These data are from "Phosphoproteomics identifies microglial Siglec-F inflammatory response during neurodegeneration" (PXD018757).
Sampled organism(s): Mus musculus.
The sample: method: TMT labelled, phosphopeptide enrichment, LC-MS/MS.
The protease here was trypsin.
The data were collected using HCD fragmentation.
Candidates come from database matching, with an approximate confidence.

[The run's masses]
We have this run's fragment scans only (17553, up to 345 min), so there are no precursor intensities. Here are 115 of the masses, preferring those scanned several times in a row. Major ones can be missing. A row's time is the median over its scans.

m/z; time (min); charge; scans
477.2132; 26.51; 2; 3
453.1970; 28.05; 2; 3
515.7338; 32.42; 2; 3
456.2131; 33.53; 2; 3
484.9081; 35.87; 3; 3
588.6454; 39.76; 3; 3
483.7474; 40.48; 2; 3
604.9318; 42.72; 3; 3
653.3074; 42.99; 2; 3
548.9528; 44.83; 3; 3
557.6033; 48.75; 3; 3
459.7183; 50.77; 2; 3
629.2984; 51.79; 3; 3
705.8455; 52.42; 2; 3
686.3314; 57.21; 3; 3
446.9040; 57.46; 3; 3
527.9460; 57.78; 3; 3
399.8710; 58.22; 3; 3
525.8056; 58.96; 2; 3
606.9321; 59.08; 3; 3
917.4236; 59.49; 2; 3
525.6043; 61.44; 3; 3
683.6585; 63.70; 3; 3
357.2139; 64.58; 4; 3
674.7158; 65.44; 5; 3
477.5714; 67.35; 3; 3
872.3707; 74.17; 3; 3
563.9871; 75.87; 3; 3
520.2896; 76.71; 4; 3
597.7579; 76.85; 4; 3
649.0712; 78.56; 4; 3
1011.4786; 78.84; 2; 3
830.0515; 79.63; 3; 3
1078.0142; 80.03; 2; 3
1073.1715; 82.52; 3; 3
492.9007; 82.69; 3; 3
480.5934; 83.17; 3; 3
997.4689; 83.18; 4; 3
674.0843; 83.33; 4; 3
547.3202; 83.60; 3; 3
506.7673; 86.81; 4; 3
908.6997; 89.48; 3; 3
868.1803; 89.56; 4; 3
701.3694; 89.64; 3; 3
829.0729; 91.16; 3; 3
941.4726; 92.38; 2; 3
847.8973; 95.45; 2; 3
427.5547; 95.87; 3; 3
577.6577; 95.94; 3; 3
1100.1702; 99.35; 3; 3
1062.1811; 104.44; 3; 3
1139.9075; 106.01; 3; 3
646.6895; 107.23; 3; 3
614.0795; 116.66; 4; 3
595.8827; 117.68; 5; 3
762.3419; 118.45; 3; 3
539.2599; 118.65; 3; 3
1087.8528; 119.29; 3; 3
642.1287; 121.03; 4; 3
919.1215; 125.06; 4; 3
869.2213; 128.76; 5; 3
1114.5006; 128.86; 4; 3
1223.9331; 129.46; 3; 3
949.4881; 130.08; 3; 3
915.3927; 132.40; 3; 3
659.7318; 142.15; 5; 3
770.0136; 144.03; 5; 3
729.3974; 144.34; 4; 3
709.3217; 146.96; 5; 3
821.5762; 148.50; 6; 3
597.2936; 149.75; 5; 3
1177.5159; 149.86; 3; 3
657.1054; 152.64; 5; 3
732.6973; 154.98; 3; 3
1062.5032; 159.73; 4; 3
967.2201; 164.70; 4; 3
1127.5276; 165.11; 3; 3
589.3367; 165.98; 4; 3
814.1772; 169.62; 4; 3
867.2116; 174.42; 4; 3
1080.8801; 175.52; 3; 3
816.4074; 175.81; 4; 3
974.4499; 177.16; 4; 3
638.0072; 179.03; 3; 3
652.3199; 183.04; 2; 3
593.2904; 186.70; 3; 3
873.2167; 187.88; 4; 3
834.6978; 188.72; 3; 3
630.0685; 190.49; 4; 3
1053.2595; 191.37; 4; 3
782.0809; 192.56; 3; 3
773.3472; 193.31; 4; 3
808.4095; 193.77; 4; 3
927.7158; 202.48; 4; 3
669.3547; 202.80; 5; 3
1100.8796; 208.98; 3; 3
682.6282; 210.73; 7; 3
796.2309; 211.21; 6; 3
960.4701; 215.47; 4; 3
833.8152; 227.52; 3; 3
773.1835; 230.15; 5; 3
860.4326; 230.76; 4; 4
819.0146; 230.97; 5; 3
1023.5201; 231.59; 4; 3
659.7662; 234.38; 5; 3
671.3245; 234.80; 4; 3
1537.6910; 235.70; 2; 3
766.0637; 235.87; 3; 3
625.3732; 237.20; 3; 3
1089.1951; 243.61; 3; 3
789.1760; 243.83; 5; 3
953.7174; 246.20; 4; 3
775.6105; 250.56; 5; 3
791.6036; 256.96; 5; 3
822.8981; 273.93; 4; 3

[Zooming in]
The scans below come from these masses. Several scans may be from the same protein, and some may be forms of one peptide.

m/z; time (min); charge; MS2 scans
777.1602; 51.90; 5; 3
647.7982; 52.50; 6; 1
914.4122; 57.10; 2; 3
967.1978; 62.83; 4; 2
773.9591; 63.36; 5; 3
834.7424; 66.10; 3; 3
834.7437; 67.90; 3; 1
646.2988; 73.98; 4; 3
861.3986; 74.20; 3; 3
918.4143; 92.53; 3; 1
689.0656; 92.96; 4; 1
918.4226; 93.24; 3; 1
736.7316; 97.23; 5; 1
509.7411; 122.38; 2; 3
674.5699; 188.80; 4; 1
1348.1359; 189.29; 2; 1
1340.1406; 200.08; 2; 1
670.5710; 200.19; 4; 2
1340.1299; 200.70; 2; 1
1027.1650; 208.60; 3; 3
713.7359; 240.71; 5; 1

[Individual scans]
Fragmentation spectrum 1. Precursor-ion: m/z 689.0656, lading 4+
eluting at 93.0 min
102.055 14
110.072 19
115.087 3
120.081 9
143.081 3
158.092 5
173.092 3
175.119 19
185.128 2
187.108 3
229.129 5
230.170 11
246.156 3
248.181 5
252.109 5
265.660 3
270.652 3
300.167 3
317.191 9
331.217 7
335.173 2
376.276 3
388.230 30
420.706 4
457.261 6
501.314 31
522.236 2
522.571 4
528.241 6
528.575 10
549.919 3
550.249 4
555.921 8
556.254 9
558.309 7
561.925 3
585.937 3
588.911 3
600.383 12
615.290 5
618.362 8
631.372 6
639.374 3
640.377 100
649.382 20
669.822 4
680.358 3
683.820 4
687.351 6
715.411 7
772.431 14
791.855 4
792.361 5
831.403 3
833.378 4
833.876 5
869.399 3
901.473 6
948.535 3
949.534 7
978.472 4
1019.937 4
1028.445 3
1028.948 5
Call: [+229.1629]-SAS[+79.9663]TESGFHNHTDTAEGDVLAAAR (prob. 0.30); [+229.1629]-SAST[+79.9663]ESGFHNHTDTAEGDVLAAAR (prob. 0.25); [+229.1629]-S[+79.9663]ASTESGFHNHTDTAEGDVLAAAR (prob. 0.25); [+229.1629]-SASTES[+79.9663]GFHNHTDTAEGDVLAAAR (prob. 0.15)
Fragments explained for the first candidate: 175.12 (y_1+) | 246.16 (y_2+) | 317.19 (y_3+) | 388.23 (y_4+) | 501.31 (y_5+) | 600.38 (y_6+) | 715.41 (y_7+) | 772.43 (y_8+) | 901.47 (y_9+) | 158.09 (y_1-NH3+) | 229.13 (y_2-NH3+) | 300.17 (y_3-NH3+) | 457.26 (b_3-H3PO4+) | 558.31 (b_4-H3PO4+) | 687.35 (b_5-H3PO4+) | 831.40 (b_7-H3PO4+) | 978.47 (b_8-H3PO4+) | 615.29 (b_10-H3PO4++) | 683.82 (b_11-H3PO4++) | 791.86 (b_13-H3PO4++) | 1028.45 (b_18-H3PO4++) | 115.09 (int AA-CO) | 143.08 (int AA) | 173.09 (int TA) | 185.13 (int LA) | 252.11 (int HN) | 102.06 (immonium E) | 110.07 (immonium H) | 120.08 (immonium F) | 230.17 (cleaved tag) | 792.36 (b_13-H3PO4++ isotope) | 1028.95 (b_18-H3PO4++ isotope)

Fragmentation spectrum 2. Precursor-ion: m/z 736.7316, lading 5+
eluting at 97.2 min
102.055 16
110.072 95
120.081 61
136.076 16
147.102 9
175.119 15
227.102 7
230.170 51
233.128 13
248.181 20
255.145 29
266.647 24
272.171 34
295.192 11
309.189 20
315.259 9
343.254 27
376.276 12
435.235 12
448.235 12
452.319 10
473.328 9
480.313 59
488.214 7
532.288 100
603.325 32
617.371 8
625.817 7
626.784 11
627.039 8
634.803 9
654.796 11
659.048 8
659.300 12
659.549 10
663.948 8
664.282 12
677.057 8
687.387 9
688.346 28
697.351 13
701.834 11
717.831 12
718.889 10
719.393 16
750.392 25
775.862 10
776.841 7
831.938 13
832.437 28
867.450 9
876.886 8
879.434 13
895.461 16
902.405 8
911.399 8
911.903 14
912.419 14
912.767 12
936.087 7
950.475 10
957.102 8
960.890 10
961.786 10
Call: [+229.1629]-LHHYDERS[+79.9663]DGESDS[+79.9663]PEK[+229.1629]EAEFAPYPR (prob. 0.85); [+229.1629]-LHHYDERSDGES[+79.9663]DS[+79.9663]PEK[+229.1629]EAEFAPYPR (prob. 0.05); [+229.1629]-LHHYDERS[+79.9663]DGES[+79.9663]DSPEK[+229.1629]EAEFAPYPR (prob. 0.05)
Fragments explained for the first candidate: 175.12 (y_1+) | 272.17 (y_2+) | 435.24 (y_3+) | 532.29 (y_4+) | 266.65 (y_4++) | 603.33 (y_5+) | 750.39 (y_6+) | 879.43 (y_7+) | 950.48 (y_8+) | 718.89 (y_10++) | 831.94 (y_12++) | 343.25 (b_1+) | 480.31 (b_2+) | 617.37 (b_3+) | 309.19 (b_3++) | 895.46 (b_5+) | 448.24 (b_5++) | 488.21 (b_9+++) | 255.15 (y_2-NH3+) | 775.86 (b_11-H3PO4++) | 876.89 (b_13-H3PO4++) | 315.26 (a_1+) | 452.32 (a_2+) | 227.10 (int PE) | 687.39 (int EK[+229.1629]EA) | 102.06 (immonium E) | 110.07 (immonium H) | 120.08 (immonium F) | 136.08 (immonium Y) | 230.17 (cleaved tag) | 719.39 (y_10++ isotope)

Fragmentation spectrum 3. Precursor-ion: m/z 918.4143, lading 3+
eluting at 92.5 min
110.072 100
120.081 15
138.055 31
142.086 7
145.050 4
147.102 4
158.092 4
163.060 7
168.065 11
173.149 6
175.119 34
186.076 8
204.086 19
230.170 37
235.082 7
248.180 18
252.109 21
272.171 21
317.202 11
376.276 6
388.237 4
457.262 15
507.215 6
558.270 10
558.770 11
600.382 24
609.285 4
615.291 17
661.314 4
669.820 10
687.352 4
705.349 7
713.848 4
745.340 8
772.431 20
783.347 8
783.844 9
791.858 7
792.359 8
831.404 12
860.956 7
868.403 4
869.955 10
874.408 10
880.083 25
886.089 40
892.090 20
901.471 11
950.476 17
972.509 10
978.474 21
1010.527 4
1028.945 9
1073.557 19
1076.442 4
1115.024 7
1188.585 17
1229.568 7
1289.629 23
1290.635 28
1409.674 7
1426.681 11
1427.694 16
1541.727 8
Call: [+229.1629]-SAS[+79.9663]TESGFHNHTDTAEGDVLAAAR (prob. 0.55); [+229.1629]-SASTES[+79.9663]GFHNHTDTAEGDVLAAAR (prob. 0.35)
Fragments explained for the first candidate: 175.12 (y_1+) | 600.38 (y_6+) | 772.43 (y_8+) | 901.47 (y_9+) | 972.51 (y_10+) | 1073.56 (y_11+) | 1188.59 (y_12+) | 1289.63 (y_13+) | 1426.68 (y_14+) | 713.85 (y_14++) | 317.20 (b_1+) | 388.24 (b_2+) | 1076.44 (b_8+) | 158.09 (y_1-NH3+) | 1409.67 (y_14-NH3+) | 457.26 (b_3-H3PO4+) | 687.35 (b_5-H3PO4+) | 831.40 (b_7-H3PO4+) | 978.47 (b_8-H3PO4+) | 558.27 (b_9-H3PO4++) | 1229.57 (b_10-H3PO4+) | 615.29 (b_10-H3PO4++) | 791.86 (b_13-H3PO4++) | 252.11 (int HN) | 110.07 (immonium H) | 120.08 (immonium F) | 230.17 (cleaved tag) | 558.77 (b_9-H3PO4++ isotope) | 792.36 (b_13-H3PO4++ isotope) | 1290.64 (y_13+ isotope) | 1427.69 (y_14+ isotope)

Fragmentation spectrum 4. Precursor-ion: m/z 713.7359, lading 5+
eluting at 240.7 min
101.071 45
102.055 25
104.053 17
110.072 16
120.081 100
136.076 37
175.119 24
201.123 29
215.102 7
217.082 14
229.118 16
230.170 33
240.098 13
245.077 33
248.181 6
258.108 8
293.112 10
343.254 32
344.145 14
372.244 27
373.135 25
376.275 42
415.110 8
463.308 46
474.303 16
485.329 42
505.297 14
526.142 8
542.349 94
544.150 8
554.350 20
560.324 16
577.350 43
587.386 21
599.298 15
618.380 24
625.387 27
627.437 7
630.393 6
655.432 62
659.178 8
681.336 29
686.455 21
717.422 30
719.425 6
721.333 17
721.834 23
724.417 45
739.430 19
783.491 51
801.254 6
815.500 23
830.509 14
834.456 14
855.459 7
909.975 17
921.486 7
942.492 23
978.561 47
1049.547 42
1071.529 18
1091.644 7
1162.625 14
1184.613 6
Call: [+229.1629]-AALGLQDS[+79.9663]DDEDAAVDIDEQIESMFNSK[+229.1629] (prob. 0.90)
Peaks accounted for: 376.28 (y_1+) | 463.31 (y_2+) | 577.35 (y_3+) | 724.42 (y_4+) | 855.46 (y_5+) | 942.49 (y_6+) | 1071.53 (y_7+) | 1184.61 (y_8+) | 372.24 (b_2+) | 485.33 (b_3+) | 542.35 (b_4+) | 655.43 (b_5+) | 783.49 (b_6+) | 560.32 (y_3-NH3+) | 627.44 (a_5+) | 201.12 (int DI-CO) | 215.10 (int VD) | 217.08 (int ES) | 229.12 (int DI) | 240.10 (int EQ-H2O) | 245.08 (int DE) | 258.11 (int EQ) | 344.15 (int DID) | 373.14 (int DEQ) | 101.07 (immonium Q) | 102.06 (immonium E) | 104.05 (immonium M) | 120.08 (immonium F) | 230.17 (cleaved tag)

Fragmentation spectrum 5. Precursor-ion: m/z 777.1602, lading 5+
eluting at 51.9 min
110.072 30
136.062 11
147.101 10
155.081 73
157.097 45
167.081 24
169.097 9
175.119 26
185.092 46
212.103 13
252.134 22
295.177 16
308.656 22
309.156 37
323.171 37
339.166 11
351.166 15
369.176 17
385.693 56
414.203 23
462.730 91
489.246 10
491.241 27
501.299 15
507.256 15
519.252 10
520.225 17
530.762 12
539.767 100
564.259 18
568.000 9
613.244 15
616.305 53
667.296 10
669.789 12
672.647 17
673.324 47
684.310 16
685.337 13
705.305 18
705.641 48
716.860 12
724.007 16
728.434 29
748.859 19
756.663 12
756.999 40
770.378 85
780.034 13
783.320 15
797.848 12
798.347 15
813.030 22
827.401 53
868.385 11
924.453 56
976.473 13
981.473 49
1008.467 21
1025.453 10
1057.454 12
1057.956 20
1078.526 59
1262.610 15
Call: [+229.1629]-RDS[+79.9663]DM[+15.9949]ASHIQQPGGHGNPGPAPSPSPGPGPGPGASER (prob. 0.80); [+229.1629]-RDSDM[+15.9949]AS[+79.9663]HIQQPGGHGNPGPAPSPSPGPGPGPGASER (prob. 0.20)
Fragments explained for the first candidate: 175.12 (y_1+) | 519.25 (y_5+) | 616.31 (y_6+) | 308.66 (y_6++) | 673.32 (y_7+) | 770.38 (y_8+) | 385.69 (y_8++) | 827.40 (y_9+) | 414.20 (y_9++) | 924.45 (y_10+) | 462.73 (y_10++) | 981.47 (y_11+) | 491.24 (y_11++) | 1078.53 (y_12+) | 539.77 (y_12++) | 1262.61 (y_14+) | 501.30 (b_2+) | 783.32 (b_4+) | 613.24 (b_8++) | 669.79 (b_9++) | 797.85 (b_11++) | 667.30 (b_16+++) | 1057.45 (b_17++) | 705.31 (b_17+++) | 756.66 (b_19+++) | 530.76 (y_12-H2O++) | 564.26 (b_8-H3PO4++) | 748.86 (b_11-H3PO4++) | 1008.47 (b_17-H3PO4++) | 155.08 (int PG) | 157.10 (int PS-CO) | 167.08 (int PS-H2O) | 169.10 (int PA) | 185.09 (int PS) | 212.10 (int NP) | 252.13 (int PGP) | 309.16 (int PGPG) | 323.17 (int PGPA) | 339.17 (int PSPG) | 369.18 (int PSPS) | 507.26 (int PGPAPS) | 520.23 (int PGGHGN) | 110.07 (immonium H) | 798.35 (b_11++ isotope) | 1057.96 (b_17++ isotope)

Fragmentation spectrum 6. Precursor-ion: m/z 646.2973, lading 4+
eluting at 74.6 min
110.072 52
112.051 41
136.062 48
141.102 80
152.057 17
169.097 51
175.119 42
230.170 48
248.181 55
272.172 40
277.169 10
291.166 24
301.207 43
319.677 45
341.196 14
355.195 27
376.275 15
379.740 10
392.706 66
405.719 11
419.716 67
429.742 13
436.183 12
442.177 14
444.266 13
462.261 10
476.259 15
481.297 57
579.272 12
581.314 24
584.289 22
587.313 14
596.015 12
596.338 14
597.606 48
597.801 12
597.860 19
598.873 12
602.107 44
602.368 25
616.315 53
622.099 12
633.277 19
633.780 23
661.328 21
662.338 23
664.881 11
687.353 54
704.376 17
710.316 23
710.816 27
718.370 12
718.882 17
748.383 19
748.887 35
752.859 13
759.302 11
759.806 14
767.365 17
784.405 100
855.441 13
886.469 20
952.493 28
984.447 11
Call: [+229.1629]-APT[+79.9663]PGGGHPDS[+79.9663]PGLPAPAGQQQR (prob. 0.99)
Peaks accounted for: 175.12 (y_1+) | 616.32 (y_5+) | 687.35 (y_6+) | 784.41 (y_7+) | 392.71 (y_7++) | 855.44 (y_8+) | 952.49 (y_9+) | 301.21 (b_1+) | 579.27 (b_3+) | 984.45 (b_8+) | 759.30 (b_13++) | 481.30 (b_3-H3PO4+) | 886.47 (b_8-H3PO4+) | 633.28 (b_11-H3PO4++) | 710.32 (b_13-H3PO4++) | 110.07 (immonium H) | 230.17 (cleaved tag) | 633.78 (b_11-H3PO4++ isotope) | 710.82 (b_13-H3PO4++ isotope) | 759.81 (b_13++ isotope)

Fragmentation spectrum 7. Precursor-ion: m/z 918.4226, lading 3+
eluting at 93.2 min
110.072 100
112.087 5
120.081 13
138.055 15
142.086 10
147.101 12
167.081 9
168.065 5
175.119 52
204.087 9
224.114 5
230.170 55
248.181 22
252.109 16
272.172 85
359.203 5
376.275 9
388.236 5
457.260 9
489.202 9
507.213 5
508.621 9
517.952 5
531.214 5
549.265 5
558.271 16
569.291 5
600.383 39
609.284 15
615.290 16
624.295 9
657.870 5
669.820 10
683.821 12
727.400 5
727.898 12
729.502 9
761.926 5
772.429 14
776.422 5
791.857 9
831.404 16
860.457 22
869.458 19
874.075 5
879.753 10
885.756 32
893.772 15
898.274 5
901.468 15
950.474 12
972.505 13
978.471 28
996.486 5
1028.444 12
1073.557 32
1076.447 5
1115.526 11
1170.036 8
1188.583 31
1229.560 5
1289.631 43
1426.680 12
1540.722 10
Call: [+229.1629]-S[+79.9663]ASTESGFHNHTDTAEGDVLAAAR (prob. 0.70); [+229.1629]-SAS[+79.9663]TESGFHNHTDTAEGDVLAAAR (prob. 0.20); [+229.1629]-SAST[+79.9663]ESGFHNHTDTAEGDVLAAAR (prob. 0.05)
Fragments explained for the first candidate: 175.12 (y_1+) | 388.24 (y_4+) | 600.38 (y_6+) | 772.43 (y_8+) | 901.47 (y_9+) | 972.51 (y_10+) | 1073.56 (y_11+) | 1188.58 (y_12+) | 1289.63 (y_13+) | 1426.68 (y_14+) | 1540.72 (y_15+) | 1076.45 (b_8+) | 457.26 (b_3-H3PO4+) | 831.40 (b_7-H3PO4+) | 978.47 (b_8-H3PO4+) | 1115.53 (b_9-H3PO4+) | 558.27 (b_9-H3PO4++) | 1229.56 (b_10-H3PO4+) | 615.29 (b_10-H3PO4++) | 683.82 (b_11-H3PO4++) | 791.86 (b_13-H3PO4++) | 1028.44 (b_18-H3PO4++) | 1170.04 (b_21-H3PO4++) | 885.76 (prec-H3PO4+++) | 224.11 (int HN-CO) | 252.11 (int HN) | 110.07 (immonium H) | 112.09 (immonium R-NH3) | 120.08 (immonium F) | 230.17 (cleaved tag)

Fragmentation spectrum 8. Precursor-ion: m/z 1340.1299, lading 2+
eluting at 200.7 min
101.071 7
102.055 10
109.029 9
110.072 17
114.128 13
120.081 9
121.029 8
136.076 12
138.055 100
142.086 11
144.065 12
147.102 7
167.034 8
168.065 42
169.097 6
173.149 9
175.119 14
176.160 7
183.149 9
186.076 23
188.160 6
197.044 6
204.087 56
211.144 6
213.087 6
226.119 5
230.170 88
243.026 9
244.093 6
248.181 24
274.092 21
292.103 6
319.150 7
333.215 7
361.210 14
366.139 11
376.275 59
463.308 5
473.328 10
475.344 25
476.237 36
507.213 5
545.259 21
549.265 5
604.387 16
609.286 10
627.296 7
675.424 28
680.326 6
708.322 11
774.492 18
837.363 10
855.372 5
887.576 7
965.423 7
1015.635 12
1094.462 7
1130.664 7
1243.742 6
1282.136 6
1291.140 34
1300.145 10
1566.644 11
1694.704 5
Call: [+229.1629]-MDS[+79.9663]YEQEEDIDQIVAEVK[+229.1629] (prob. 0.99)
Peaks accounted for: 376.28 (y_1+) | 475.34 (y_2+) | 604.39 (y_3+) | 675.42 (y_4+) | 774.49 (y_5+) | 887.58 (y_6+) | 1015.64 (y_7+) | 1130.66 (y_8+) | 1243.74 (y_9+) | 361.21 (b_1+) | 476.24 (b_2+) | 545.26 (b_3-H3PO4+) | 708.32 (b_4-H3PO4+) | 837.36 (b_5-H3PO4+) | 965.42 (b_6-H3PO4+) | 1094.46 (b_7-H3PO4+) | 1566.64 (b_11-H3PO4+) | 1694.70 (b_12-H3PO4+) | 333.22 (a_1+) | 1291.14 (prec-H3PO4++) | 101.07 (immonium Q) | 102.06 (immonium E) | 136.08 (immonium Y) | 230.17 (cleaved tag)

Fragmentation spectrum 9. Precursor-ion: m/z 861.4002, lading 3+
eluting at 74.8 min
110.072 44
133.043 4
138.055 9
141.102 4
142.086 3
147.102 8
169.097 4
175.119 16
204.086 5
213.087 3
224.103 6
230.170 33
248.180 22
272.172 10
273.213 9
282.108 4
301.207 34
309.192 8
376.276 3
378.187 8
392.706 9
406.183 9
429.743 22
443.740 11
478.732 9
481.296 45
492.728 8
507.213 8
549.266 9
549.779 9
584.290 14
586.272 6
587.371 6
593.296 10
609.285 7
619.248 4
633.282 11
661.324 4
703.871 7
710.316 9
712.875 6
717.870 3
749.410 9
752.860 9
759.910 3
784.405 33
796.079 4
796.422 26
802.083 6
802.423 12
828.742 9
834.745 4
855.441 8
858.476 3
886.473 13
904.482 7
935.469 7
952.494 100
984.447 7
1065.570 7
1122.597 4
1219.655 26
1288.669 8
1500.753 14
Same neutral mass as scan 6, in a different charge state and at about the same time. The peaks in common include that scan's b_1+, b_8+, y_1+, y_7+, y_7++, y_8+ and y_9+.
Call: [+229.1629]-APT[+79.9663]PGGGHPDS[+79.9663]PGLPAPAGQQQR (prob. 0.99)
Peaks accounted for: 175.12 (y_1+) | 784.41 (y_7+) | 392.71 (y_7++) | 855.44 (y_8+) | 952.49 (y_9+) | 1065.57 (y_10+) | 1122.60 (y_11+) | 1219.66 (y_12+) | 301.21 (b_1+) | 984.45 (b_8+) | 492.73 (b_8++) | 935.47 (y_9-NH3+) | 1288.67 (y_13-H3PO4+) | 1500.75 (y_15-H3PO4+) | 481.30 (b_3-H3PO4+) | 749.41 (b_7-H3PO4+) | 886.47 (b_8-H3PO4+) | 443.74 (b_8-H3PO4++) | 549.78 (b_10-H3PO4++) | 633.28 (b_11-H3PO4++) | 710.32 (b_13-H3PO4++) | 273.21 (a_1+) | 828.74 (prec-H3PO4+++) | 141.10 (int PA-CO) | 169.10 (int PA) | 213.09 (int PD) | 406.18 (int PGGGH) | 110.07 (immonium H) | 230.17 (cleaved tag)

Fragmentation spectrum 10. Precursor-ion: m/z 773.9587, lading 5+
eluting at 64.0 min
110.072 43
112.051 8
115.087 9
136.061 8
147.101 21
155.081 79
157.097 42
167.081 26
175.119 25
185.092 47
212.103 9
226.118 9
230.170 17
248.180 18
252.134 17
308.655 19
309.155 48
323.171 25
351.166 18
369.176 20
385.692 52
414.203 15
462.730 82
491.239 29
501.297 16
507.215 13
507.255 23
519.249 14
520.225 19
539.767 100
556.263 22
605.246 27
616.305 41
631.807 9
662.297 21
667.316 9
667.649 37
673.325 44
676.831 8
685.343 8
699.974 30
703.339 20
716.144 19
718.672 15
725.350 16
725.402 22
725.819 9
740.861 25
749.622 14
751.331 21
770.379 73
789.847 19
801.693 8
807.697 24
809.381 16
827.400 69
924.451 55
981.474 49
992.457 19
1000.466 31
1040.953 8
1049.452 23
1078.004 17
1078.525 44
Call: [+229.1629]-RDSDMAS[+79.9663]HIQQPGGHGNPGPAPSPSPGPGPGPGASER (prob. 0.60); [+229.1629]-RDS[+79.9663]DMASHIQQPGGHGNPGPAPSPSPGPGPGPGASER (prob. 0.30)
Fragments explained for the first candidate: 175.12 (y_1+) | 519.25 (y_5+) | 616.31 (y_6+) | 308.66 (y_6++) | 673.33 (y_7+) | 770.38 (y_8+) | 385.69 (y_8++) | 827.40 (y_9+) | 414.20 (y_9++) | 924.45 (y_10+) | 462.73 (y_10++) | 981.47 (y_11+) | 491.24 (y_11++) | 1078.53 (y_12+) | 539.77 (y_12++) | 631.81 (y_14++) | 501.30 (b_2+) | 605.25 (b_8++) | 725.82 (b_10++) | 789.85 (b_11++) | 1049.45 (b_17++) | 699.97 (b_17+++) | 751.33 (b_19+++) | 809.38 (y_9-H2O+) | 685.34 (b_4-H2O+) | 556.26 (b_8-H3PO4++) | 676.83 (b_10-H3PO4++) | 740.86 (b_11-H3PO4++) | 1000.47 (b_17-H3PO4++) | 1040.95 (b_17-NH3++) | 155.08 (int PG) | 157.10 (int PS-CO) | 167.08 (int PS-H2O) | 185.09 (int PS) | 212.10 (int NP) | 226.12 (int QP) | 252.13 (int PGP) | 309.16 (int PGPG) | 323.17 (int PGPA) | 369.18 (int PSPS) | 507.26 (int PGPAPS) | 520.23 (int PGGHGN) | 110.07 (immonium H) | 230.17 (cleaved tag)

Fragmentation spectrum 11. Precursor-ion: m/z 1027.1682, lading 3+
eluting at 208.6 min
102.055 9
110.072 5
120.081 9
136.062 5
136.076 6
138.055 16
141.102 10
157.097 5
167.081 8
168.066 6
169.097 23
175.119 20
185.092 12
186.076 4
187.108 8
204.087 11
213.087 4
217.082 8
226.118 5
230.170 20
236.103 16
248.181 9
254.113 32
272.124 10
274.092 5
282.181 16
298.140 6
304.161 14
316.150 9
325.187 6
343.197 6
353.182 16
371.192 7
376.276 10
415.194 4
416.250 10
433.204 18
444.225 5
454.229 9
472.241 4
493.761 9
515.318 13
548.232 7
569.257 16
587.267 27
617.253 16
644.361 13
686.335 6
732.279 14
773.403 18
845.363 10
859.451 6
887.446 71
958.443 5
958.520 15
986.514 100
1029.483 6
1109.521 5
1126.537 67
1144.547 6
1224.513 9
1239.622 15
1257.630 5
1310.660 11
Call: [+229.1629]-WVEENVPSSVTDVALPALLDS[+79.9663]DEER (prob. 0.99)
Peaks accounted for: 175.12 (y_1+) | 304.16 (y_2+) | 433.20 (y_3+) | 548.23 (y_4+) | 1224.51 (y_10+) | 416.25 (b_1+) | 515.32 (b_2+) | 644.36 (b_3+) | 773.40 (b_4+) | 887.45 (b_5+) | 986.51 (b_6+) | 1257.63 (b_9+) | 415.19 (y_3-H2O+) | 617.25 (y_5-H3PO4+) | 732.28 (y_6-H3PO4+) | 845.36 (y_7-H3PO4+) | 958.44 (y_8-H3PO4+) | 1029.48 (y_9-H3PO4+) | 1126.54 (y_10-H3PO4+) | 1310.66 (y_12-H3PO4+) | 1239.62 (b_9-H2O+) | 859.45 (a_5+) | 958.52 (a_6+) | 141.10 (int PA-CO) | 157.10 (int PS-CO) | 167.08 (int PS-H2O) | 169.10 (int PA) | 185.09 (int PS) | 187.11 (int SV) | 217.08 (int TD) | 254.11 (int PSS-H2O) | 272.12 (int PSS) | 282.18 (int ALP) | 298.14 (int VTD-H2O) | 316.15 (int VTD) | 371.19 (int VPSS) | 472.24 (int PSSVT) | 587.27 (int PSSVTD) | 102.06 (immonium E) | 230.17 (cleaved tag)

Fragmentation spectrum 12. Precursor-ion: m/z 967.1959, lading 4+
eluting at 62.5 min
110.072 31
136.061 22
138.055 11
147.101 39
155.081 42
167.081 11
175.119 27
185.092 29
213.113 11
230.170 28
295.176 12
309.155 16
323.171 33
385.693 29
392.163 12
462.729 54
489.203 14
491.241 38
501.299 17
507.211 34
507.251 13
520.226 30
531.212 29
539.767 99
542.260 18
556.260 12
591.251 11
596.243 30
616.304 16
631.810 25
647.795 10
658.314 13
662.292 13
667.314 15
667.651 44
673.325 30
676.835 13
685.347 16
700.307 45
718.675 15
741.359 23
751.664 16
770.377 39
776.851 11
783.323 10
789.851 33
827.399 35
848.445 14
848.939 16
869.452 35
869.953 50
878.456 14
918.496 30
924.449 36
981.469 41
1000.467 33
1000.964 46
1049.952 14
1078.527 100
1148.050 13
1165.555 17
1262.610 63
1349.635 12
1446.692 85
Call: [+229.1629]-RDS[+79.9663]DMASHIQQPGGHGNPGPAPSPSPGPGPGPGASER (prob. 0.95); [+229.1629]-RDSDMAS[+79.9663]HIQQPGGHGNPGPAPSPSPGPGPGPGASER (prob. 0.05)
Fragments explained for the first candidate: 175.12 (y_1+) | 616.30 (y_6+) | 673.33 (y_7+) | 770.38 (y_8+) | 385.69 (y_8++) | 827.40 (y_9+) | 924.45 (y_10+) | 462.73 (y_10++) | 981.47 (y_11+) | 491.24 (y_11++) | 1078.53 (y_12+) | 539.77 (y_12++) | 1165.56 (y_13+) | 1262.61 (y_14+) | 631.81 (y_14++) | 1349.64 (y_15+) | 1446.69 (y_16+) | 501.30 (b_2+) | 783.32 (b_4+) | 392.16 (b_4++) | 789.85 (b_11++) | 685.35 (b_4-H3PO4+) | 556.26 (b_8-H3PO4++) | 596.24 (b_8-H2O++) | 676.84 (b_10-H3PO4++) | 1000.47 (b_17-H3PO4++) | 155.08 (int PG) | 167.08 (int PS-H2O) | 185.09 (int PS) | 309.16 (int PGPG) | 323.17 (int PGPA) | 507.25 (int PGPAPS) | 520.23 (int PGGHGN) | 110.07 (immonium H) | 230.17 (cleaved tag) | 1000.96 (b_17-H3PO4++ isotope)

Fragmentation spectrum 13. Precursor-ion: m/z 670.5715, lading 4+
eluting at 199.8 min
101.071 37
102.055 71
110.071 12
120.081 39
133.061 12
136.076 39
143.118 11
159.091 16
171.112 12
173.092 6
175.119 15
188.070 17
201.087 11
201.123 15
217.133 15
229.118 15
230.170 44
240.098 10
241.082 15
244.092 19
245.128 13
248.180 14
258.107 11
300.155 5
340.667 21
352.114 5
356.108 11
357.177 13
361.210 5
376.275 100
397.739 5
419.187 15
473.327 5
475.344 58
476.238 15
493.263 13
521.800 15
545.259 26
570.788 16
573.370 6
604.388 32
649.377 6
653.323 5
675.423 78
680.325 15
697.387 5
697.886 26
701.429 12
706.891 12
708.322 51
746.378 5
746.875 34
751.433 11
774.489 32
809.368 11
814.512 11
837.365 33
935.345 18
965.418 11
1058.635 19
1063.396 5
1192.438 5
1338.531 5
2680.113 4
The same neutral mass as scan 8, in a different charge state. Recurring here: that scan's b_1+, b_2+, y_1+, y_2+, y_3+, y_4+ and y_5+.
Call: [+229.1629]-MDS[+79.9663]YEQEEDIDQIVAEVK[+229.1629] (prob. 0.99)
Peaks accounted for: 376.28 (y_1+) | 475.34 (y_2+) | 604.39 (y_3+) | 675.42 (y_4+) | 774.49 (y_5+) | 361.21 (b_1+) | 476.24 (b_2+) | 935.35 (b_5+) | 1063.40 (b_6+) | 1192.44 (b_7+) | 545.26 (b_3-H3PO4+) | 708.32 (b_4-H3PO4+) | 837.37 (b_5-H3PO4+) | 965.42 (b_6-H3PO4+) | 1338.53 (b_9-H3PO4+) | 143.12 (int VA-CO) | 171.11 (int VA) | 173.09 (int AE-CO) | 201.09 (int AE) | 201.12 (int DI-CO) | 229.12 (int DI) | 240.10 (int EQ-H2O) | 244.09 (int DQ) | 258.11 (int EQ) | 300.16 (int VAE) | 357.18 (int IDQ) | 101.07 (immonium Q) | 102.06 (immonium E) | 136.08 (immonium Y) | 230.17 (cleaved tag)

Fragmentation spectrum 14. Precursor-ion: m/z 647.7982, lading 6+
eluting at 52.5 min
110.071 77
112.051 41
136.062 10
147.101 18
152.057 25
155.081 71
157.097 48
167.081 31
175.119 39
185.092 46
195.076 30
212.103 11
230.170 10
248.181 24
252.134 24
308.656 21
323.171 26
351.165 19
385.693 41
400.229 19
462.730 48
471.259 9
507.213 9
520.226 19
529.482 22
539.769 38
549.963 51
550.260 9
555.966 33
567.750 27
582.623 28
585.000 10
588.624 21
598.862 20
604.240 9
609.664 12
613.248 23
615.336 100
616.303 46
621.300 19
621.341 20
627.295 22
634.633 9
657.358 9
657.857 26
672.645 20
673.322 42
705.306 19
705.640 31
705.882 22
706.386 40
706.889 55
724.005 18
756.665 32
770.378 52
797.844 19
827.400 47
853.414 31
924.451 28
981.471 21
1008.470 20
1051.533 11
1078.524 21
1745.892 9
Compared with scan 12, this peptide measures about 15.99 Da heavier. Shared peaks include scan 12's y_8+, y_8++, y_9+, y_10+, y_10++, y_11+, y_12+ and y_12++. Moved by the same mass, divided by the ion's charge: that scan's b_11++ to 797.84.
Call: [+229.1629]-RDSDM[+15.9949]AS[+79.9663]HIQQPGGHGNPGPAPSPSPGPGPGPGASER (prob. 0.65); [+229.1629]-RDS[+79.9663]DM[+15.9949]ASHIQQPGGHGNPGPAPSPSPGPGPGPGASER (prob. 0.25)
Fragments explained for the first candidate: 175.12 (y_1+) | 616.30 (y_6+) | 308.66 (y_6++) | 673.32 (y_7+) | 770.38 (y_8+) | 385.69 (y_8++) | 827.40 (y_9+) | 924.45 (y_10+) | 462.73 (y_10++) | 981.47 (y_11+) | 1078.52 (y_12+) | 539.77 (y_12++) | 613.25 (b_8++) | 797.84 (b_11++) | 705.31 (b_17+++) | 756.67 (b_19+++) | 604.24 (b_8-H2O++) | 1008.47 (b_17-H3PO4++) | 212.10 (int PGG) | 252.13 (int PGP) | 323.17 (int PGPA) | 520.23 (int PGGHGN) | 110.07 (immonium H) | 230.17 (cleaved tag) | 705.64 (b_17+++ isotope)

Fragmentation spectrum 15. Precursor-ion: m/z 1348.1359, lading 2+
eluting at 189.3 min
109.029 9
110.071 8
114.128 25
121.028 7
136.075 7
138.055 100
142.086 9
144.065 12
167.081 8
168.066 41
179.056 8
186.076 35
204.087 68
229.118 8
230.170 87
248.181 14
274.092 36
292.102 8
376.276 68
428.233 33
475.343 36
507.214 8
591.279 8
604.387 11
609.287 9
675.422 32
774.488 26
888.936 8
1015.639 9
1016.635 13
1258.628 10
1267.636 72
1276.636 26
Against scan 13, this peptide measures about 16.00 Da heavier. Shared peaks include that scan's y_1+, y_2+, y_3+, y_4+ and y_5+.
Call: [+229.1629]-M[+15.9949]DS[+79.9663]YEQEEDIDQIVAEVK[+229.1629] (prob. 0.60); [+229.1629]-M[+15.9949]DSY[+79.9663]EQEEDIDQIVAEVK[+229.1629] (prob. 0.30)
Fragments explained for the first candidate: 376.28 (y_1+) | 475.34 (y_2+) | 604.39 (y_3+) | 675.42 (y_4+) | 774.49 (y_5+) | 1015.64 (y_7+) | 428.23 (b_2-CH4SO+) | 136.08 (immonium Y) | 230.17 (cleaved tag)

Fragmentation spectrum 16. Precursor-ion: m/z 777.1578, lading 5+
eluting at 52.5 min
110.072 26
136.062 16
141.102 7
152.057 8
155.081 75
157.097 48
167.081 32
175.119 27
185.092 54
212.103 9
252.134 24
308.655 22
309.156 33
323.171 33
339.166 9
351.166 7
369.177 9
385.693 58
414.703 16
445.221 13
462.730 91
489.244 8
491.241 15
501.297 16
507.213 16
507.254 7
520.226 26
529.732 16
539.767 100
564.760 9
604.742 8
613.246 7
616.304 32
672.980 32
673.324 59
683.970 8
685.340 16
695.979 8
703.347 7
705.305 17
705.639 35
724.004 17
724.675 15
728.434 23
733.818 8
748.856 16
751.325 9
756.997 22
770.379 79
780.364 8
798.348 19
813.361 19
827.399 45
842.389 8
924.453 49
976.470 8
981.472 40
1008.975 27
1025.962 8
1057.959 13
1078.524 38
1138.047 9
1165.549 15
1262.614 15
Compared with scan 12, the neutral mass is about 16.00 Da heavier. Shared peaks include scan 12's y_10+, y_10++, y_11+, y_11++, y_12+, y_12++, y_13+ and y_14+.
Call: [+229.1629]-RDSDM[+15.9949]AS[+79.9663]HIQQPGGHGNPGPAPSPSPGPGPGPGASER (prob. 0.70); [+229.1629]-RDS[+79.9663]DM[+15.9949]ASHIQQPGGHGNPGPAPSPSPGPGPGPGASER (prob. 0.15)
Fragments explained for the first candidate: 175.12 (y_1+) | 616.30 (y_6+) | 308.66 (y_6++) | 673.32 (y_7+) | 770.38 (y_8+) | 385.69 (y_8++) | 827.40 (y_9+) | 924.45 (y_10+) | 462.73 (y_10++) | 981.47 (y_11+) | 491.24 (y_11++) | 1078.52 (y_12+) | 539.77 (y_12++) | 1165.55 (y_13+) | 1262.61 (y_14+) | 501.30 (b_2+) | 613.25 (b_8++) | 733.82 (b_10++) | 705.31 (b_17+++) | 685.34 (b_4-H2O+) | 748.86 (b_11-H3PO4++) | 155.08 (int PG) | 157.10 (int PS-CO) | 167.08 (int PS-H2O) | 185.09 (int PS) | 212.10 (int NP) | 252.13 (int PGP) | 309.16 (int PGPG) | 323.17 (int PGPA) | 339.17 (int PSPG) | 369.18 (int PSPS) | 507.25 (int PGPAPS) | 520.23 (int PGGHGN) | 110.07 (immonium H) | 705.64 (b_17+++ isotope)

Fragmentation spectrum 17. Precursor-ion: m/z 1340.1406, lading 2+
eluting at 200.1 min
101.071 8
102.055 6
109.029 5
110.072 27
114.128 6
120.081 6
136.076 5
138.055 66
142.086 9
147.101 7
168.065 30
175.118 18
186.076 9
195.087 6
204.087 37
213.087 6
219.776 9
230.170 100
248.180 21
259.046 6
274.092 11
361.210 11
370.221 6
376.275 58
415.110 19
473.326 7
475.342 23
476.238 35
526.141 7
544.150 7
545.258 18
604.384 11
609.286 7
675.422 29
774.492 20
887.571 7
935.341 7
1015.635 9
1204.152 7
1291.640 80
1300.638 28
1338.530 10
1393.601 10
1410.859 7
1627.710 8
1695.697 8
Same neutral mass as scan 13, in a different charge state and at about the same time. The peaks in common include scan 13's b_1+, b_2+, b_5+, y_1+, y_2+, y_3+, y_4+ and y_5+.
Call: [+229.1629]-MDS[+79.9663]YEQEEDIDQIVAEVK[+229.1629] (prob. 0.98)
Peaks accounted for: 376.28 (y_1+) | 475.34 (y_2+) | 604.38 (y_3+) | 675.42 (y_4+) | 774.49 (y_5+) | 887.57 (y_6+) | 1015.64 (y_7+) | 361.21 (b_1+) | 476.24 (b_2+) | 935.34 (b_5+) | 545.26 (b_3-H3PO4+) | 1338.53 (b_9-H3PO4+) | 101.07 (immonium Q) | 102.06 (immonium E) | 136.08 (immonium Y) | 230.17 (cleaved tag)

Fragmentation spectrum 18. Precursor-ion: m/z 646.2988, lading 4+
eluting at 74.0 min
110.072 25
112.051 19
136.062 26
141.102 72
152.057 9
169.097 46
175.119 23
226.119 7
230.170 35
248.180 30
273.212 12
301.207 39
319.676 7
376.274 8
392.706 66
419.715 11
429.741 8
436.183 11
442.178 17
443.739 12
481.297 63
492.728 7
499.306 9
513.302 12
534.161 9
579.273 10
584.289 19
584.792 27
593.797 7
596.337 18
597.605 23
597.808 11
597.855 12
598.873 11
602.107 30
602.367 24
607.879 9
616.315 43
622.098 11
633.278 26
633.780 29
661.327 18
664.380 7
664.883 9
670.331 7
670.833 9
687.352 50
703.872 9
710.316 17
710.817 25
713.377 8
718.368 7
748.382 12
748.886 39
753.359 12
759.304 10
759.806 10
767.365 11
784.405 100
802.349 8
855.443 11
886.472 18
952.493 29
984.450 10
Same precursor as scan 6. The peaks in common include scan 6's b_13++, y_1+, y_5+, y_6+, y_7+, y_7++, y_8+ and y_9+.
Call: [+229.1629]-APT[+79.9663]PGGGHPDS[+79.9663]PGLPAPAGQQQR (prob. 0.99)
Peaks accounted for: 175.12 (y_1+) | 616.32 (y_5+) | 687.35 (y_6+) | 784.41 (y_7+) | 392.71 (y_7++) | 855.44 (y_8+) | 952.49 (y_9+) | 301.21 (b_1+) | 579.27 (b_3+) | 984.45 (b_8+) | 492.73 (b_8++) | 759.30 (b_13++) | 670.33 (y_6-NH3+) | 419.72 (y_8-NH3++) | 481.30 (b_3-H3PO4+) | 886.47 (b_8-H3PO4+) | 443.74 (b_8-H3PO4++) | 633.28 (b_11-H3PO4++) | 710.32 (b_13-H3PO4++) | 273.21 (a_1+) | 141.10 (int PA-CO) | 169.10 (int PA) | 226.12 (int PAG) | 534.16 (int PDS[+79.9663]PG) | 110.07 (immonium H) | 230.17 (cleaved tag) | 633.78 (b_11-H3PO4++ isotope) | 710.82 (b_13-H3PO4++ isotope) | 759.81 (b_13++ isotope)

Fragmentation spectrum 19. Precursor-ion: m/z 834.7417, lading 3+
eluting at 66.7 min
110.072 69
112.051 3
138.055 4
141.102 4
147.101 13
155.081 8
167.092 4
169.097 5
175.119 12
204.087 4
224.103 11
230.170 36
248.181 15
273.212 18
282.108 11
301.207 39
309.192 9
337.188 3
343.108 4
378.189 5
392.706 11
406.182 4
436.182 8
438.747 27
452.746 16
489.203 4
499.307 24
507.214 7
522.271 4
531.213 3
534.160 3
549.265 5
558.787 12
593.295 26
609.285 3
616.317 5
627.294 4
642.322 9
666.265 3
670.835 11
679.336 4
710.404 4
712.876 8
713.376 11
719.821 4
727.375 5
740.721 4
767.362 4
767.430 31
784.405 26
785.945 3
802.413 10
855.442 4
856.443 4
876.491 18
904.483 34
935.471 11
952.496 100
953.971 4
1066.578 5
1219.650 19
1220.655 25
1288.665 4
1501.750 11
Against scan 6, the neutral mass is about 79.96 Da lighter. Recurring here: that scan's b_1+, y_1+, y_5+, y_7+, y_7++, y_8+ and y_9+. Shifted by that mass: scan 6's b_3+ to 499.31, b_8+ to 904.48.
Call: [+229.1629]-APTPGGGHPDS[+79.9663]PGLPAPAGQQQR (prob. 0.99)
Peaks accounted for: 175.12 (y_1+) | 616.32 (y_5+) | 784.41 (y_7+) | 392.71 (y_7++) | 855.44 (y_8+) | 952.50 (y_9+) | 1219.65 (y_12+) | 301.21 (b_1+) | 499.31 (b_3+) | 710.40 (b_6+) | 767.43 (b_7+) | 904.48 (b_8+) | 452.75 (b_8++) | 558.79 (b_10++) | 935.47 (y_9-NH3+) | 1288.67 (y_13-H3PO4+) | 593.30 (b_11-H3PO4++) | 273.21 (a_1+) | 876.49 (a_8+) | 141.10 (int PA-CO) | 155.08 (int PG) | 169.10 (int PA) | 337.19 (int PAPA) | 406.18 (int PGGGH) | 534.16 (int PDS[+79.9663]PG) | 110.07 (immonium H) | 230.17 (cleaved tag) | 856.44 (y_8+ isotope) | 1220.66 (y_12+ isotope)

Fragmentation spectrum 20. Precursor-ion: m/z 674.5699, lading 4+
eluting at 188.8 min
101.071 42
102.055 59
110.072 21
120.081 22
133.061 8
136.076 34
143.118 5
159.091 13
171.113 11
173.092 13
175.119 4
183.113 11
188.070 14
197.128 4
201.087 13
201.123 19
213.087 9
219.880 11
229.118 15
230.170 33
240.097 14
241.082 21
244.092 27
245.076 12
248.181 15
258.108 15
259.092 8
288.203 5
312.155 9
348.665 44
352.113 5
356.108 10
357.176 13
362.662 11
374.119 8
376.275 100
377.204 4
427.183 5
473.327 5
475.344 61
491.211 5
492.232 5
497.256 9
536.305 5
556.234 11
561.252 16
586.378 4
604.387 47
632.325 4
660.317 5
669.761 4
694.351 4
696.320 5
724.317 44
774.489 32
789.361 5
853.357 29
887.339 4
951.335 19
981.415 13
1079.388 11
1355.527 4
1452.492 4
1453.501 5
Compared with scan 17, this peptide measures about 15.98 Da heavier. The peaks in common include that scan's y_1+, y_2+, y_3+ and y_5+. Moved by the same mass: that scan's b_1+ to 377.20, b_2+ to 492.23, b_5+ to 951.34.
Call: [+229.1629]-M[+15.9949]DS[+79.9663]YEQEEDIDQIVAEVK[+229.1629] (prob. 0.99)
Peaks accounted for: 376.28 (y_1+) | 475.34 (y_2+) | 604.39 (y_3+) | 774.49 (y_5+) | 377.20 (b_1+) | 492.23 (b_2+) | 951.34 (b_5+) | 1079.39 (b_6+) | 1452.49 (b_9+) | 586.38 (y_3-H2O+) | 561.25 (b_3-H3PO4+) | 724.32 (b_4-H3PO4+) | 853.36 (b_5-H3PO4+) | 887.34 (b_5-CH4SO+) | 981.42 (b_6-H3PO4+) | 143.12 (int VA-CO) | 171.11 (int VA) | 173.09 (int AE-CO) | 201.09 (int AE) | 201.12 (int DI-CO) | 229.12 (int DI) | 240.10 (int EQ-H2O) | 241.08 (int EE-H2O) | 244.09 (int DQ) | 245.08 (int ED) | 258.11 (int EQ) | 259.09 (int EE) | 356.11 (int EED-H2O) | 357.18 (int IDQ) | 374.12 (int EED) | 101.07 (immonium Q) | 102.06 (immonium E) | 136.08 (immonium Y) | 230.17 (cleaved tag) | 1453.50 (b_9+ isotope)

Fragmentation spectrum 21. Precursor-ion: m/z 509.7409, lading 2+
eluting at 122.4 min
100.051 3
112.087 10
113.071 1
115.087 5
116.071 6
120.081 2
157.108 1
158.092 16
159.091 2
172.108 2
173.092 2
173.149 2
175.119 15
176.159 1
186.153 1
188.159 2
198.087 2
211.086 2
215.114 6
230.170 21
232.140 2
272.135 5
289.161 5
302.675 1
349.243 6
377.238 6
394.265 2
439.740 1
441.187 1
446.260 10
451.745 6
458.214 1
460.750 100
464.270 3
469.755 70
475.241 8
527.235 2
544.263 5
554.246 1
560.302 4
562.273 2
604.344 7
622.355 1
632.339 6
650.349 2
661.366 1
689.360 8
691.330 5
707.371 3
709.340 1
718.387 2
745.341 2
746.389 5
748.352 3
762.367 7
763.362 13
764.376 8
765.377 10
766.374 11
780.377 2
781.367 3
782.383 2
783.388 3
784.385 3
Call: unidentified

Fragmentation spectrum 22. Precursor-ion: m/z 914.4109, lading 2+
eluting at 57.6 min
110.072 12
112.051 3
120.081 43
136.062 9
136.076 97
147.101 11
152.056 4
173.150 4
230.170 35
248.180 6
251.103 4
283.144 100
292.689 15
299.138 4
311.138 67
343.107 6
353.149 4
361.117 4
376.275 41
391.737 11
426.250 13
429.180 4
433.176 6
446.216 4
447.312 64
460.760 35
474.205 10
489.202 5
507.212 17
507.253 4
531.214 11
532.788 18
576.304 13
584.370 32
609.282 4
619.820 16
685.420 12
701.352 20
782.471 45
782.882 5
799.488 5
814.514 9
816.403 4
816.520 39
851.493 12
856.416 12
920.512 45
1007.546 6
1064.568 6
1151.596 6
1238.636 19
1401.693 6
Call: unidentified

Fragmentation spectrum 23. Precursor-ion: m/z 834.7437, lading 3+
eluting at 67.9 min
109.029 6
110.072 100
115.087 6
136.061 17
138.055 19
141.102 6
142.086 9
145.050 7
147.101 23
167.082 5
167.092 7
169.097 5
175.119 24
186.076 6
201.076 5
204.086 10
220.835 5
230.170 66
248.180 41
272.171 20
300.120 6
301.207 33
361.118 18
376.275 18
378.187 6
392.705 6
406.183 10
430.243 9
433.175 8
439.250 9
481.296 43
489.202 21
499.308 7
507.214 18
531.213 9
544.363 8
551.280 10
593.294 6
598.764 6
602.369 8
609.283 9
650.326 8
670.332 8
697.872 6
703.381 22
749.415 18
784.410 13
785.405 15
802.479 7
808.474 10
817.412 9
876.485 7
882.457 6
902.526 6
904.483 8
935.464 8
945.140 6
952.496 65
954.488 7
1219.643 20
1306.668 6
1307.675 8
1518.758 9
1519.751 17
The same precursor as scan 19. A modification may sit on another residue here, which would move the fragments between the two sites. Shared peaks include scan 19's b_1+, y_1+, y_7+, y_7++, y_9+ and y_12+.
Call: [+229.1629]-APT[+79.9663]PGGGHPDSPGLPAPAGQQQR (prob. 0.90)
Peaks accounted for: 175.12 (y_1+) | 784.41 (y_7+) | 392.71 (y_7++) | 952.50 (y_9+) | 1219.64 (y_12+) | 1306.67 (y_13+) | 1518.76 (y_15+) | 301.21 (b_1+) | 598.76 (b_10++) | 670.33 (y_6-NH3+) | 935.46 (y_9-NH3+) | 481.30 (b_3-H3PO4+) | 749.42 (b_7-H3PO4+) | 593.29 (b_11-H3PO4++) | 551.28 (a_3+) | 300.12 (int PDS) | 406.18 (int PGGGH) | 110.07 (immonium H) | 230.17 (cleaved tag) | 1307.68 (y_13+ isotope)

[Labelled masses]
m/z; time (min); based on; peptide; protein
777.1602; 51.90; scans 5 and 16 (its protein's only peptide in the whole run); [+229.1629]-RDS[+79.9663]DM[+15.9949]ASHIQQPGGHGNPGPAPSPSPGPGPGPGASER (site uncertain); Slc7a10 (rests on one peptide)
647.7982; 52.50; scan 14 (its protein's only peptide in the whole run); [+229.1629]-RDSDM[+15.9949]AS[+79.9663]HIQQPGGHGNPGPAPSPSPGPGPGPGASER (site uncertain); Slc7a10 (rests on one peptide)
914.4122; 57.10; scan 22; not assigned; -
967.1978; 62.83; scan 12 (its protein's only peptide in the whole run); [+229.1629]-RDS[+79.9663]DMASHIQQPGGHGNPGPAPSPSPGPGPGPGASER (site uncertain); Slc7a10 (rests on one peptide)
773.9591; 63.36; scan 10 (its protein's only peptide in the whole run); [+229.1629]-RDSDMAS[+79.9663]HIQQPGGHGNPGPAPSPSPGPGPGPGASER (site uncertain); Slc7a10 (rests on one peptide)
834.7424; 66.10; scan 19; [+229.1629]-APTPGGGHPDS[+79.9663]PGLPAPAGQQQR; Apba1
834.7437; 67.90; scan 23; [+229.1629]-APT[+79.9663]PGGGHPDSPGLPAPAGQQQR; Apba1
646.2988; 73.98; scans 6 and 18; [+229.1629]-APT[+79.9663]PGGGHPDS[+79.9663]PGLPAPAGQQQR; Apba1
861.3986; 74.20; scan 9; [+229.1629]-APT[+79.9663]PGGGHPDS[+79.9663]PGLPAPAGQQQR; Apba1
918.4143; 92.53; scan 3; [+229.1629]-SAS[+79.9663]TESGFHNHTDTAEGDVLAAAR (site uncertain); Apba1
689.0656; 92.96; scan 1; [+229.1629]-SAS[+79.9663]TESGFHNHTDTAEGDVLAAAR (site uncertain); Apba1
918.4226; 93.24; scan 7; [+229.1629]-S[+79.9663]ASTESGFHNHTDTAEGDVLAAAR (site uncertain); Apba1
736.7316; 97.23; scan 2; [+229.1629]-LHHYDERS[+79.9663]DGESDS[+79.9663]PEK[+229.1629]EAEFAPYPR (site uncertain); Apba1
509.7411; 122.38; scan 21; not assigned; -
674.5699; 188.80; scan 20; [+229.1629]-M[+15.9949]DS[+79.9663]YEQEEDIDQIVAEVK[+229.1629]; Apba1
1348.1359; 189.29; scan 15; [+229.1629]-M[+15.9949]DS[+79.9663]YEQEEDIDQIVAEVK[+229.1629] (site uncertain); Apba1
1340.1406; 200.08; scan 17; [+229.1629]-MDS[+79.9663]YEQEEDIDQIVAEVK[+229.1629]; Apba1
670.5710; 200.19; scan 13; [+229.1629]-MDS[+79.9663]YEQEEDIDQIVAEVK[+229.1629]; Apba1
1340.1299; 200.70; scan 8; [+229.1629]-MDS[+79.9663]YEQEEDIDQIVAEVK[+229.1629]; Apba1
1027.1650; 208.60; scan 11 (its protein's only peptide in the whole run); [+229.1629]-WVEENVPSSVTDVALPALLDS[+79.9663]DEER; Tmem87a (rests on one peptide)
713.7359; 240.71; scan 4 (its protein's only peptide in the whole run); [+229.1629]-AALGLQDS[+79.9663]DDEDAAVDIDEQIESMFNSK[+229.1629]; Ddx46 (rests on one peptide)

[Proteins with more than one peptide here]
- Scans 1, 2, 3, 6, 7, 8, 9, 13, 15, 17, 18, 19, 20 and 23: 4 peptides of Amyloid-beta A4 precursor protein-binding family A member 1 (Apba1, B2RUJ5). These scans cover residues 82-105, 239-282 and 307-329 of its 842 residues.